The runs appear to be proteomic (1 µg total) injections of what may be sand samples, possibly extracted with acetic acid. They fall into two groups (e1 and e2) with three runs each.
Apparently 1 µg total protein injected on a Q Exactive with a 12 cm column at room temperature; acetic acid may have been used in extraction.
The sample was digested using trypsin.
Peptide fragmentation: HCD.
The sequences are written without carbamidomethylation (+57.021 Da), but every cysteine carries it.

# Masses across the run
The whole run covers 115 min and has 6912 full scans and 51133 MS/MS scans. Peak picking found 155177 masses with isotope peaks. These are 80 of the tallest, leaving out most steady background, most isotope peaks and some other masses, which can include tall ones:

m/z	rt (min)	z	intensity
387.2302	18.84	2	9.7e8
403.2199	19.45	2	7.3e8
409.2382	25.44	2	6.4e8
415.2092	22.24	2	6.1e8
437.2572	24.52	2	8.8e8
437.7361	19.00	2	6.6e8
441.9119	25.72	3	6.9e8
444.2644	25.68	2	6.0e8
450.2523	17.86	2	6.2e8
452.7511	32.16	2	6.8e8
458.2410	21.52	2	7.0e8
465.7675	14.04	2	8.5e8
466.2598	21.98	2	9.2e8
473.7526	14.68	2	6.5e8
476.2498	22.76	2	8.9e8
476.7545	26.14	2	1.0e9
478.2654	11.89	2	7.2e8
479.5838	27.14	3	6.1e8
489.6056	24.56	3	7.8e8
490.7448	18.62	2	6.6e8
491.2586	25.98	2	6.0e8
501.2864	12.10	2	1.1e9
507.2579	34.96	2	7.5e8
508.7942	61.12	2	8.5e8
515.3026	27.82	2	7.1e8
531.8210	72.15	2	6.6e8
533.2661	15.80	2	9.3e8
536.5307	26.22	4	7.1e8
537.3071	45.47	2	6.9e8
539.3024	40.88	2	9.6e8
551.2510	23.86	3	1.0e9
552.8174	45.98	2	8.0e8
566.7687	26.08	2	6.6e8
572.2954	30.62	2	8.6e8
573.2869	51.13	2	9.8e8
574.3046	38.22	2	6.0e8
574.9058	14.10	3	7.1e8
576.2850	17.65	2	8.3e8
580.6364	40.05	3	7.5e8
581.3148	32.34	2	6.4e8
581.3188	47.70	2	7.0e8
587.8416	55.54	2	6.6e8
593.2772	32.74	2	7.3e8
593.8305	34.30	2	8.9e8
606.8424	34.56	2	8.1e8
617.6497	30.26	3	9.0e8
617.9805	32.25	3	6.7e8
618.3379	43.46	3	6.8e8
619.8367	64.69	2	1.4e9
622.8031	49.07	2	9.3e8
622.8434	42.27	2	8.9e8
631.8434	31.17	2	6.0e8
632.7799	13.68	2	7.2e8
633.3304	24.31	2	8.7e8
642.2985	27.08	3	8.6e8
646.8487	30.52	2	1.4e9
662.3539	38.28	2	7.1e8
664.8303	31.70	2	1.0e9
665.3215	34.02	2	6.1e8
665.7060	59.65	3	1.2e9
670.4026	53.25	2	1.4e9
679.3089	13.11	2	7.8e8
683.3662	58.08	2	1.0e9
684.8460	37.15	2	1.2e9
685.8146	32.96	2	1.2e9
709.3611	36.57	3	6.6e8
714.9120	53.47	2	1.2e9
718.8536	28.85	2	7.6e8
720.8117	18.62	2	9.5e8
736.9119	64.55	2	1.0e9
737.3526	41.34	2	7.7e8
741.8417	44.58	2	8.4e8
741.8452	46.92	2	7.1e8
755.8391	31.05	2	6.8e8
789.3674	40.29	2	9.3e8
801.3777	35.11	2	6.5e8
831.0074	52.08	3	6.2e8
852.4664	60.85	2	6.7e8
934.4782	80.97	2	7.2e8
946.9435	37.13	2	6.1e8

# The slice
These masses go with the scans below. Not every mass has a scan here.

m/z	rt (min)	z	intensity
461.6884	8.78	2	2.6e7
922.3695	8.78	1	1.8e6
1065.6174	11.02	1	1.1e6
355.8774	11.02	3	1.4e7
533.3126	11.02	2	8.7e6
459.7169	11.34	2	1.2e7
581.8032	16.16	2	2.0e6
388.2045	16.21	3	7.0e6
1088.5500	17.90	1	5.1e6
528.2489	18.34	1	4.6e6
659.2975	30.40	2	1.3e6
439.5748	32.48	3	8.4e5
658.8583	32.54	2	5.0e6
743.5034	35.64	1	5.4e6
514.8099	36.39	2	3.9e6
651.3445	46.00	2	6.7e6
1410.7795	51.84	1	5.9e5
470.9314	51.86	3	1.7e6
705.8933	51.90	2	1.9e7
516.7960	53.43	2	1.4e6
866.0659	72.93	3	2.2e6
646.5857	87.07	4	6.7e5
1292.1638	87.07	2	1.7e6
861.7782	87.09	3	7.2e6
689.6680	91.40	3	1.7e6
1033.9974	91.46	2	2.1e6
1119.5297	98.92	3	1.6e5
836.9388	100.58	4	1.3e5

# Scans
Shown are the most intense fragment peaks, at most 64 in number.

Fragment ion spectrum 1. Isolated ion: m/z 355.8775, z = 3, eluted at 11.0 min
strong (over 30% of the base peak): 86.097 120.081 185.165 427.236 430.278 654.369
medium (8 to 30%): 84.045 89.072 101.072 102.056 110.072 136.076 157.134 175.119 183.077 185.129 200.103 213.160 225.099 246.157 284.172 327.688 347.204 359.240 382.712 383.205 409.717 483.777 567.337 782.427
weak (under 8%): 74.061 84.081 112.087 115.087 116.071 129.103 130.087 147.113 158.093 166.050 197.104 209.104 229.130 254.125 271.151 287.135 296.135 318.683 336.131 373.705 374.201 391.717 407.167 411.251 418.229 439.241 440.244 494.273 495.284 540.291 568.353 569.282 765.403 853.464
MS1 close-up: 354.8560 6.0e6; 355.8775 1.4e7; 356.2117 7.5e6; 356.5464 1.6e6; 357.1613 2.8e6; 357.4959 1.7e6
What each peak is:
y1 +R	175.119
y2 +A	246.157
y3 +I	359.240
y4 +A	430.278
y5 +H	567.337
y5^2	284.172
y6 +S	654.369
y6^2	327.688
y7 +Q	782.427
y7^2	391.717
y8 +A	853.464
y8^2	427.236
y9^2 +L	483.777
b2 +VL	213.160
y1-NH3	158.093
y2-NH3	229.130
y7-NH3	765.403
y7-H2O^2	382.712
y7-NH3^2	383.205
y8-H2O^2	418.229
a2	185.165
int(LA-CO)	157.134
int(LA)	185.129
int(SH-CO)	197.104
int(AQ)	200.103
int(HA)	209.104
int(SH)	225.099
int(AQS)	287.135
int(SHA)	296.135
imm. Q-NH3	84.045
imm. L/I	86.097
imm. Q	101.072
imm. H	110.072
imm. R-NH3	112.087
Proposed peptide: VLAQSHAIAR
ID confidence: 99%
Competing matches: none close

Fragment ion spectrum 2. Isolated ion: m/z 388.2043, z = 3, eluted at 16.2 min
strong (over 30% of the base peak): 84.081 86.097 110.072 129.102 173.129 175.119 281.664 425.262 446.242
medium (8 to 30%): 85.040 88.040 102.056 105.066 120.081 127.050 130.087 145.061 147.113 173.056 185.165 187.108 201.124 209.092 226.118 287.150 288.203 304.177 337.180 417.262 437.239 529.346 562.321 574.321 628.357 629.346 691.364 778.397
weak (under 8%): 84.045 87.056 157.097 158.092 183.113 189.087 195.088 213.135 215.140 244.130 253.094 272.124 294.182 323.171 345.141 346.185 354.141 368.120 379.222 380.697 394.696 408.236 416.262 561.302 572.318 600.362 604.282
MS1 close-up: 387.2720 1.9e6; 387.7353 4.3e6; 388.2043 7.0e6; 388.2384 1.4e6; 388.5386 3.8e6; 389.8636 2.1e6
What each peak is:
y1 +R	175.119
y2 +I	288.203
y3 +H	425.262
y3^2	213.135
y4 +H	562.321
y4^2	281.664
y5 +E	691.364
y5^2	346.185
y6 +S	778.397
y7^2 +L	446.242
b2 +DG	173.056
b3 +V	272.124
y1-NH3	158.092
y3-NH3	408.236
y5-H2O^2	337.180
y6-H2O^2	380.697
y7-H2O^2	437.239
a1	88.040
a2	145.061
a3	244.130
int(GV-CO)	129.102
int(GV)	157.097
int(LS-CO)	173.129
int(LS-H2O)	183.113
int(LS)	201.124
int(SEH)	354.141
imm. E-H2O	84.045
imm. L/I	86.097
imm. E	102.056
imm. H	110.072
Proposed peptide: DGVLSEHHIR
ID confidence: 99%
Competing matches: none close

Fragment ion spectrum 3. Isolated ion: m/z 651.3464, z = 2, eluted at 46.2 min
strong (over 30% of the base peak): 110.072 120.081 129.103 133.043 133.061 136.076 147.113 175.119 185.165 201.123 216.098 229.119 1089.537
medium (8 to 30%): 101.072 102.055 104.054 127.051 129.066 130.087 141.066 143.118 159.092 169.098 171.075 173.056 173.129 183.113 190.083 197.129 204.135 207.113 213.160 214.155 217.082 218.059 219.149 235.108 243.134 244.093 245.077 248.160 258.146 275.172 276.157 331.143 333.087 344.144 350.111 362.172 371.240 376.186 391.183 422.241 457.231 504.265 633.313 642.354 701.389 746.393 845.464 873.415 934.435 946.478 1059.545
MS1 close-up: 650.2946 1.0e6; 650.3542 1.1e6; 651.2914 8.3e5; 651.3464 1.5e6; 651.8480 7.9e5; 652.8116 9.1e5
What each peak is:
y1 +K	147.113
y2 +E	276.157
y3 +D	391.183
y4 +L	504.265
y5 +E	633.313
y6 +I	746.393
y7 +V	845.464
y9 +DE	1089.537
b2 +LV	213.160
b4 +DE	457.231
y1-H2O	129.103
y1-NH3	130.087
y2-H2O	258.146
a2	185.165
int(VDE)	344.144
imm. E	102.055
Proposed peptide: LVDEVIELDEK
ID confidence: 99%
Competing matches: none close

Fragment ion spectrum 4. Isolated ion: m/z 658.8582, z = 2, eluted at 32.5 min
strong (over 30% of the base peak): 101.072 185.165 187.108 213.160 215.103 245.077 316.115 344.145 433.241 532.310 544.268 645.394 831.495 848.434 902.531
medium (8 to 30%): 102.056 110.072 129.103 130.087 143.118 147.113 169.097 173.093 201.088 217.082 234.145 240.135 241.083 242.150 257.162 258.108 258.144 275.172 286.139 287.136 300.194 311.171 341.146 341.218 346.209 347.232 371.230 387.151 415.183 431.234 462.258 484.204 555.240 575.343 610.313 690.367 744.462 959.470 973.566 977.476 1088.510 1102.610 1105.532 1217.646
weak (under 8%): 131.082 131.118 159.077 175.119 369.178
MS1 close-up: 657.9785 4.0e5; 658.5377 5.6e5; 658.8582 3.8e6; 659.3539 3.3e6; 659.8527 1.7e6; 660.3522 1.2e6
What each peak is:
y1 +K	147.113
y2 +Q	275.172
y3 +A	346.209
y4 +S	433.241
y5 +V	532.310
y6 +L	645.394
y7 +V	744.462
y8 +S	831.495
y9 +A	902.531
y10 +A	973.566
y11 +E	1102.610
y12 +D	1217.646
b2 +VD	215.103
b3 +E	344.145
b4 +A	415.183
y1-H2O	129.103
y1-NH3	130.087
y2-H2O	257.162
y2-NH3	258.144
b6-H2O	555.240
a2	187.108
int(AS-CO)	131.082
int(AS)	159.077
int(EA-CO)	173.093
int(EA)	201.088
int(DE-CO)	217.082
int(DE)	245.077
int(SAQ)	287.136
int(SVL)	300.194
int(DEA)	316.115
int(ASVL)	371.230
int(DEAA)	387.151
imm. Q	101.072
imm. E	102.056
Proposed peptide: VDEAASVLVSAQK
ID confidence: 99%
Competing matches: none close
Probably mixed in: VLQEGTDIDLSK/2 at m/z 659.35, with b2 213.160, y2 234.145, b3 341.218, y3 347.232, y4 462.258, y5 575.343, y6 690.367, y8 848.434, y9 977.476, y10 1105.532

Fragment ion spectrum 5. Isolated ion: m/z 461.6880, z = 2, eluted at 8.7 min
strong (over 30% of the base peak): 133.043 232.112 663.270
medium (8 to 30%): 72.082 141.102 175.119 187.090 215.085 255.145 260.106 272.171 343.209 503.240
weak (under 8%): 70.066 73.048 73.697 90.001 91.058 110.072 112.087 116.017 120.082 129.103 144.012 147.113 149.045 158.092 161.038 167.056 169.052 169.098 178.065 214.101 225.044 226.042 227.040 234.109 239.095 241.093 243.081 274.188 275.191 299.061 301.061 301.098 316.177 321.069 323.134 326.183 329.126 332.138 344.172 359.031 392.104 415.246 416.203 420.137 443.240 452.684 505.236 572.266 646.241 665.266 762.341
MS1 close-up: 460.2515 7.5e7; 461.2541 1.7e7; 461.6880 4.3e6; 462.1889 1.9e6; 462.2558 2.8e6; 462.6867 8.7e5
What each peak is:
y1 +R	175.119
y2 +P	272.171
y3 +A	343.209
y4 +C	503.240
y5 +C	663.270
y5^2	332.138
y6 +V	762.341
b2 +CV	260.106
b3 +C	420.137
y1-NH3	158.092
y2-NH3	255.145
y3-NH3	326.183
y5-NH3	646.241
a1	133.043
a2	232.112
parent-H2O^2	452.684
int(AP-CO)	141.102
int(AP)	169.098
int(CC)	321.069
int(CAP)	329.126
int(CCA)	392.104
imm. P	70.066
imm. V	72.082
imm. R-NH3	112.087
Proposed peptide: CVCCAPR
ID confidence: 99%
Competing matches: none close

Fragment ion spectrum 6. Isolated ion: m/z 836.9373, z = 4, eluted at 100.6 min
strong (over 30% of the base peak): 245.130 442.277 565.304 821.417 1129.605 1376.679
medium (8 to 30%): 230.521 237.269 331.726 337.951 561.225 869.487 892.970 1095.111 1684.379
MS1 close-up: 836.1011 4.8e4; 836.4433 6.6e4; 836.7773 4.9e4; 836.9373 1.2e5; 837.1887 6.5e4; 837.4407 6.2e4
What each peak is:
y4	442.277
y8	869.487
y10 +PY	1129.605
y10^2	565.304
b2 +ML	245.130
b12	1376.679
Proposed peptide: MLVMSDVQEPFVPMVDGLLLPYNEALPGLR with an M+1 precursor
ID confidence: 60%
Competing matches: none of these, 40%

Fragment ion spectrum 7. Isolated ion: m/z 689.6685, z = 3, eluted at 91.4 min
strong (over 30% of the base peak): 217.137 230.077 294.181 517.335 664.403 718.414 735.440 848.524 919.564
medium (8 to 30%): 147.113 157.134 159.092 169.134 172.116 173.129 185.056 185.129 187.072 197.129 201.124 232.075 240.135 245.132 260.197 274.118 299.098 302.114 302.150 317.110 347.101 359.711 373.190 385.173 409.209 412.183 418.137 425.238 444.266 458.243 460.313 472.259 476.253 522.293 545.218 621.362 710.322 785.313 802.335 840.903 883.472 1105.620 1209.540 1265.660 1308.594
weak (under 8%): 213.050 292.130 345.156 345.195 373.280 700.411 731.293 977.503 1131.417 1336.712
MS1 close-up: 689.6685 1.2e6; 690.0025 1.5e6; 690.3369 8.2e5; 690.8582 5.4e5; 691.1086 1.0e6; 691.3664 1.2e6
What each peak is:
y1 +K	147.113
y2 +L	260.197
y3 +L	373.280
y4 +S	460.313
y5 +G	517.335
y6 +F	664.403
y7 +A	735.440
y8 +L	848.524
y9 +A	919.564
y11 +GE	1105.620
y12 +C	1265.660
b2 +DN	230.077
b3 +S	317.110
b5 +LD	545.218
b6 +W	731.293
b7 +A	802.335
y7-NH3	718.414
y7-NH3^2	359.711
b2-NH3	213.050
b3-H2O	299.098
b4-H2O	412.183
b7-NH3	785.313
int(AL-CO)	157.134
int(SL-CO)	173.129
int(AL)	185.129
int(GE)	187.072
int(SL)	201.124
int(AC)	232.075
int(DW-CO)	274.118
int(FGS)	292.130
int(DW)	302.114
int(CGE)	347.101
int(ACGE)	418.137
imm. W	159.092
Proposed peptide: DNSLDWACGEALAFGSLLK
ID confidence: 99%
Competing matches: none close

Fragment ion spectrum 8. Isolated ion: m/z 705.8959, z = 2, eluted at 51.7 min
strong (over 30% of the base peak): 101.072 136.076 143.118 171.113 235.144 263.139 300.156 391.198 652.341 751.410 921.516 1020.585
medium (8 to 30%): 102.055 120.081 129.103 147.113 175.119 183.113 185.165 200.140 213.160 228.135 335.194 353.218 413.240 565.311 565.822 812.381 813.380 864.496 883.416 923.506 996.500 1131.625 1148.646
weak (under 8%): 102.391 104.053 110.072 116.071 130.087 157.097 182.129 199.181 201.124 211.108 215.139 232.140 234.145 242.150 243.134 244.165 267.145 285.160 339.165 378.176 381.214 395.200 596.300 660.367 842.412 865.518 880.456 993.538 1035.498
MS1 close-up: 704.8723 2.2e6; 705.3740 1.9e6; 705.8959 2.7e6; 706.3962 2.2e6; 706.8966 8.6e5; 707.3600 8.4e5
What each peak is:
y1 +R	175.119
y2 +G	232.140
y3 +Y	395.200
y5 +GL	565.311
y6 +S	652.341
y7 +V	751.410
y8 +I	864.496
y9 +G	921.516
y10 +V	1020.585
y11 +Q	1148.646
b2 +YV	263.139
b3 +Q	391.198
b6 +VGI	660.367
y3-NH3	378.176
y11-NH3	1131.625
y11-H2O^2	565.822
a2	235.144
int(VG-CO)	129.103
int(VG)	157.097
int(IV-CO)	185.165
int(VQ-CO)	200.140
int(IV)	213.160
int(VQ)	228.135
imm. Q	101.072
imm. Y	136.076
Proposed peptide: YVQVGIVSGLYGR
ID confidence: 99%
Competing matches: none close
Probably mixed in: GLELIASENFTSK/2 at m/z 704.87, with y1 147.113, b2 171.113, y2 234.145, b3 300.156, y3 335.194, b4 413.240, y5 596.300, y7 812.381, y8 883.416, y9 996.500

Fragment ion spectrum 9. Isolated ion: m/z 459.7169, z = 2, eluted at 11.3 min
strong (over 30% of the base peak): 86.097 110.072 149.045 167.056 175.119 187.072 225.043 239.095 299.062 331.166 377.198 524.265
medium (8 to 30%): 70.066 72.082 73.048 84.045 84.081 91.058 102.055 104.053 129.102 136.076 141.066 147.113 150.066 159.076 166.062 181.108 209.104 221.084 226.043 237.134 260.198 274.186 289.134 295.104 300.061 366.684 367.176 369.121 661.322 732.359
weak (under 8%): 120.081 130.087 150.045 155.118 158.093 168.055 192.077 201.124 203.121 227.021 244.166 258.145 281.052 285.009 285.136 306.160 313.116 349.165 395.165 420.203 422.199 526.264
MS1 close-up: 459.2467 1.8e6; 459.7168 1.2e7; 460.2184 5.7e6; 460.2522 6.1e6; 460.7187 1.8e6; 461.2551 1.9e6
What each peak is:
y1 +R	175.119
y2 +M	306.160
y3 +A	377.198
y4 +F	524.265
y5 +H	661.322
y5^2	331.166
y6 +A	732.359
y6^2	366.684
b2 +GE	187.072
b4 +AH	395.165
y1-NH3	158.093
y2-NH3	289.134
y7-H2O^2	422.199
a2	159.076
a4	367.176
imm. E-H2O	84.045
imm. E	102.055
imm. M	104.053
imm. H	110.072
imm. F	120.081
Proposed peptide: GEAHFAMR
ID confidence: 99%
Competing matches: none close

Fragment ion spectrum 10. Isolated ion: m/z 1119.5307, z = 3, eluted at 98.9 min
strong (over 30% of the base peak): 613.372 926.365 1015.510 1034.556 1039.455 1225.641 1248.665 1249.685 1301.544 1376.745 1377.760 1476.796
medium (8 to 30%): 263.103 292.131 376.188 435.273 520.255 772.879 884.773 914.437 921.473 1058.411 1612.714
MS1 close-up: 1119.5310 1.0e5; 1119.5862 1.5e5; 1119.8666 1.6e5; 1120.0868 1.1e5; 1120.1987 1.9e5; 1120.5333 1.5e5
What each peak is:
y6	613.372
y10	1015.510
y12 +PI	1225.641
b8	926.365
b9 +L	1039.455
b11 +FD	1301.544
int(LFD)	376.188
Proposed peptide: MHIDNEDALFDWLSDELSPITDADPNALAK
ID confidence: 60%
Competing matches: none of these, 40%

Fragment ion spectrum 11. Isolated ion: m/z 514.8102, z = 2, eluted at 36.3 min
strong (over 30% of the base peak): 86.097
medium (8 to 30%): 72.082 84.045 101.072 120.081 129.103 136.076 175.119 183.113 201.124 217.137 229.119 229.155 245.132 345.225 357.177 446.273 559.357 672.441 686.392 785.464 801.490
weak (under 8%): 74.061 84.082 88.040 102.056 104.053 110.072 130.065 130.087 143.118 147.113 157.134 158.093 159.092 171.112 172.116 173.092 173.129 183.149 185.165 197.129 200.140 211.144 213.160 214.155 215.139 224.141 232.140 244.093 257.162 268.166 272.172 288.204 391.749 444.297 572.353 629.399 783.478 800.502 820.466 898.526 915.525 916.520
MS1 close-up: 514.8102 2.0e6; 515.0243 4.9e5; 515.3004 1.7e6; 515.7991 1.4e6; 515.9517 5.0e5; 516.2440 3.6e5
What each peak is:
y1 +R	175.119
y3 +AV	345.225
y4 +T	446.273
y5 +I	559.357
y6 +L	672.441
y7 +Q	800.502
y8 +D	915.525
b2 +LD	229.119
b3 +Q	357.177
y1-NH3	158.093
y2-NH3	257.162
y7-NH3	783.478
y7-H2O^2	391.749
a2	201.124
int(AV-CO)	143.118
int(AV)	171.112
int(TA)	173.092
int(IT-H2O)	197.129
int(IT)	215.139
int(DQ)	244.093
imm. V	72.082
imm. T	74.061
imm. Q-NH3	84.045
imm. L/I	86.097
imm. D	88.040
imm. Q	101.072
Proposed peptide: LDQLITAVR
ID confidence: 99%
Competing matches: none close

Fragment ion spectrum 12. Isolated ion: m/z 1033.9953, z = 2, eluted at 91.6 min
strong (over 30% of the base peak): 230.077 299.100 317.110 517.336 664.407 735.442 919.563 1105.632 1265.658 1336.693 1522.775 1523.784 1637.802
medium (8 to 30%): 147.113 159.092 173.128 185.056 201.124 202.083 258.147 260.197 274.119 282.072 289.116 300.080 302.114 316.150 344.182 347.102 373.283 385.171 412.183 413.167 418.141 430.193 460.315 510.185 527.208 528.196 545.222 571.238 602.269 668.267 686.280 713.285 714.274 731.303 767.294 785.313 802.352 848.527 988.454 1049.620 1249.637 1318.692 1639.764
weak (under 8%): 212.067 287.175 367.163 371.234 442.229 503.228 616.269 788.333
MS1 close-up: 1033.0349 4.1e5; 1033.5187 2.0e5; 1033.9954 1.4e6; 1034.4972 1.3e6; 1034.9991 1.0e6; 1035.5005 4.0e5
The same neutral mass as scan 7, in a different charge state and at about the same time. Recurring here: that scan's y4, y5, y6, y7, y8, y9, y11 and y12.
What each peak is:
y1 +K	147.113
y2 +L	260.197
y3 +L	373.283
y4 +S	460.315
y5 +G	517.336
y6 +F	664.407
y7 +A	735.442
y8 +L	848.527
y9 +A	919.563
y11 +GE	1105.632
y12 +C	1265.658
y13 +A	1336.693
y14 +W	1522.775
y15 +D	1637.802
b2 +DN	230.077
b3 +S	317.110
b4 +L	430.193
b5 +D	545.222
b6 +W	731.303
y13-H2O	1318.692
b2-H2O	212.067
b3-H2O	299.100
b3-NH3	300.080
b4-H2O	412.183
b4-NH3	413.167
b5-H2O	527.208
b5-NH3	528.196
b6-H2O	713.285
b6-NH3	714.274
b7-NH3	785.313
a2	202.083
a3	289.116
int(SL-CO)	173.128
int(SL)	201.124
int(GSL)	258.147
int(DW-CO)	274.119
int(DW)	302.114
int(SLD)	316.150
int(CGE)	347.102
int(ACGE)	418.141
imm. W	159.092
y14 isotope	1523.784
Proposed peptide: DNSLDWACGEALAFGSLLK
ID confidence: 99%
Competing matches: none close

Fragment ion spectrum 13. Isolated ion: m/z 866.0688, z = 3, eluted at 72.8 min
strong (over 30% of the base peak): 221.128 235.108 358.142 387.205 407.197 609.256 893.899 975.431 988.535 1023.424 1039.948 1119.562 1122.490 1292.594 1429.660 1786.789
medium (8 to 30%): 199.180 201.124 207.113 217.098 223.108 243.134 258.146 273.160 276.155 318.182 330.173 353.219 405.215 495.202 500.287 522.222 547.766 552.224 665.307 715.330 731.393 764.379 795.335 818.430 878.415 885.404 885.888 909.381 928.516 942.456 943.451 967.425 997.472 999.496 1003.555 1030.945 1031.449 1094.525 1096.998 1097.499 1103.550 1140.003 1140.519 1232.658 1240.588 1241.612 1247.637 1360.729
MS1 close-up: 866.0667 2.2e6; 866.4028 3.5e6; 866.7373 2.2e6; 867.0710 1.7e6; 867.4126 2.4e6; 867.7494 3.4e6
What each peak is:
y2 +EK	276.155
y3 +M	407.197
y4 +D	522.222
y5 +S	609.256
y6 +W	795.335
y7 +N	909.381
y8 +N	1023.424
y9 +V	1122.490
y11 +GI	1292.594
y12 +H	1429.660
y12^2	715.330
y15 +PME	1786.789
y15^2	893.899
y16^2 +Y	975.431
y17^2 +E	1039.948
y19^2 +SI	1140.003
b3 +GLF	318.182
b4 +S	405.215
y2-H2O	258.146
y17-H2O^2	1030.945
b4-H2O	387.205
b5-H2O	500.287
int(SI)	201.124
int(FS-CO)	207.113
int(FS-H2O)	217.098
int(FS)	235.108
int(IE)	243.134
int(PME)	358.142
int(PMEH)	495.202
int(PMEHG)	552.224
int(PMEHGI)	665.307
y17-H2O^2 isotope	1031.449
Proposed peptide: GLFSIEYPMEHGIVNNWSDMEK
ID confidence: 99%
Competing matches: none close

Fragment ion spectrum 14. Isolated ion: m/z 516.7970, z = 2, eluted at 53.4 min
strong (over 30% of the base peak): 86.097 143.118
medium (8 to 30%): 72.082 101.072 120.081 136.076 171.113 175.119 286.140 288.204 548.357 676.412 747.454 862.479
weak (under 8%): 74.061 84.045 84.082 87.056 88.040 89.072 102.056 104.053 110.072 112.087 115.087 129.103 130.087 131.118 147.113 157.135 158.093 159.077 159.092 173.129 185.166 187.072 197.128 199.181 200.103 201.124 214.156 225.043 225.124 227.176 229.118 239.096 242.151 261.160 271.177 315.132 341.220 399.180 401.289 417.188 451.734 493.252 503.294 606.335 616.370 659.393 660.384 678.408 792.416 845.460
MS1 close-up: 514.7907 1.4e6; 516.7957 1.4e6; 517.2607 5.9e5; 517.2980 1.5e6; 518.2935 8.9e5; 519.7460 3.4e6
What each peak is:
y1 +R	175.119
y2 +L	288.204
y3 +L	401.289
y4 +F	548.357
y5 +Q	676.412
y6 +A	747.454
y7 +D	862.479
b2 +GL	171.113
b3 +D	286.140
y1-NH3	158.093
y2-NH3	271.177
y5-NH3	659.393
y7-NH3	845.460
a2	143.118
int(DA-CO)	159.077
int(DA)	187.072
int(LL-CO)	199.181
int(AQ)	200.103
int(LD-CO)	201.124
int(LL)	227.176
int(LD)	229.118
int(FL)	261.160
int(DAQ)	315.132
imm. Q-NH3	84.045
imm. L/I	86.097
imm. D	88.040
imm. Q	101.072
imm. R-NH3	112.087
imm. F	120.081
Proposed peptide: GLDAQFLLR
ID confidence: 99%
Competing matches: none close

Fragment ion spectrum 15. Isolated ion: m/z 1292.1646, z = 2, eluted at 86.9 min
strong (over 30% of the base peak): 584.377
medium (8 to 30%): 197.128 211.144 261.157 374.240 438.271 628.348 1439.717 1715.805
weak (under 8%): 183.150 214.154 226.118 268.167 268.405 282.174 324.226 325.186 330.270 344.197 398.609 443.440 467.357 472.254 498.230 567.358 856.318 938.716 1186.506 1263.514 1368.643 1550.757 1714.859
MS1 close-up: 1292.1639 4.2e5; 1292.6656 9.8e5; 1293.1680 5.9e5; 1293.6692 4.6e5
What each peak is:
y2 +NK	261.157
y3 +L	374.240
y5 +PI	584.377
y12	1439.717
y14 +FQ	1714.859
b5	438.271
y5-NH3	567.358
y13-NH3	1550.757
a3	214.154
int(PI-CO)	183.150
int(PV)	197.128
int(PI)	211.144
int(GAP)	226.118
int(APV)	268.167
int(PIL)	324.226
int(GAPV)	325.186
int(PVF)	344.197
int(PVFGNL)	628.348
Proposed peptide: LGAPVFGNLFQAEYDDYVPILNK
ID confidence: 90%
Competing matches: none close

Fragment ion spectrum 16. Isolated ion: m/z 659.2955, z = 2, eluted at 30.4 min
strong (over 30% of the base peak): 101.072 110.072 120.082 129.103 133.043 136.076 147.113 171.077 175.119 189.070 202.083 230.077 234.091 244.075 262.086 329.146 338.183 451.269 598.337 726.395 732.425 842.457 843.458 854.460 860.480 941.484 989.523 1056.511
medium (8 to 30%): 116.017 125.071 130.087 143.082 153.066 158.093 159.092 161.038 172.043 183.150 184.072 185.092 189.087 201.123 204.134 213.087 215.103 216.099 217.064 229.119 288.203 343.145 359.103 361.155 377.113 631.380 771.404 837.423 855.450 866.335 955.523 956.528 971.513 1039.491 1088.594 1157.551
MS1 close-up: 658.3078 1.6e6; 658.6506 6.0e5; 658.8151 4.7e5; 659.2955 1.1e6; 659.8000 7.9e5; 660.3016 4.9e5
What each peak is:
y1 +R	175.119
y2 +Y	338.183
y3 +L	451.269
y4 +F	598.337
y5 +Q	726.395
y6 +Q	854.460
y7 +S	941.484
y8 +D	1056.511
y9 +T	1157.551
b2 +CT	262.086
b3 +D	377.113
y1-NH3	158.093
y6-NH3	837.423
y8-NH3	1039.491
b2-H2O	244.075
b3-H2O	359.103
a1	133.043
a2	234.091
int(SQ)	216.099
imm. Q	101.072
imm. F	120.082
imm. Y	136.076
Proposed peptide: CTDSQQFLYR
ID confidence: 90%
Competing matches: none close

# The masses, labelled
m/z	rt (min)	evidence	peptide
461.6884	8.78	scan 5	CVCCAPR
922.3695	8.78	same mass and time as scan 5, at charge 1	CVCCAPR
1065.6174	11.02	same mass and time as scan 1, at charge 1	VLAQSHAIAR
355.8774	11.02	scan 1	VLAQSHAIAR
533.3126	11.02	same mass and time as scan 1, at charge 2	VLAQSHAIAR
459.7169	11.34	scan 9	GEAHFAMR
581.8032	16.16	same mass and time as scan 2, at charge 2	DGVLSEHHIR
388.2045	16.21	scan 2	DGVLSEHHIR
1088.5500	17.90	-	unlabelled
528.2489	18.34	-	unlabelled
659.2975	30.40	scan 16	CTDSQQFLYR
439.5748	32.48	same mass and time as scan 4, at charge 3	VDEAASVLVSAQK
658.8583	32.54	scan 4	VDEAASVLVSAQK
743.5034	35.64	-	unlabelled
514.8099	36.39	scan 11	LDQLITAVR
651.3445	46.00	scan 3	LVDEVIELDEK
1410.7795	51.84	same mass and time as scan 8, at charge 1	YVQVGIVSGLYGR
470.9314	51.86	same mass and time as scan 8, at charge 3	YVQVGIVSGLYGR
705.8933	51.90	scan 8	YVQVGIVSGLYGR
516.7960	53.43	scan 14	GLDAQFLLR
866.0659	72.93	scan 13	GLFSIEYPMEHGIVNNWSDMEK
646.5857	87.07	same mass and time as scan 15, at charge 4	LGAPVFGNLFQAEYDDYVPILNK
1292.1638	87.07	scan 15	LGAPVFGNLFQAEYDDYVPILNK
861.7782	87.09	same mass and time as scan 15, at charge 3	LGAPVFGNLFQAEYDDYVPILNK
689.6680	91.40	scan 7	DNSLDWACGEALAFGSLLK
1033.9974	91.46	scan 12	DNSLDWACGEALAFGSLLK
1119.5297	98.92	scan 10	MHIDNEDALFDWLSDELSPITDADPNALAK (uncertain)
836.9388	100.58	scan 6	MLVMSDVQEPFVPMVDGLLLPYNEALPGLR with an M+1 precursor (uncertain)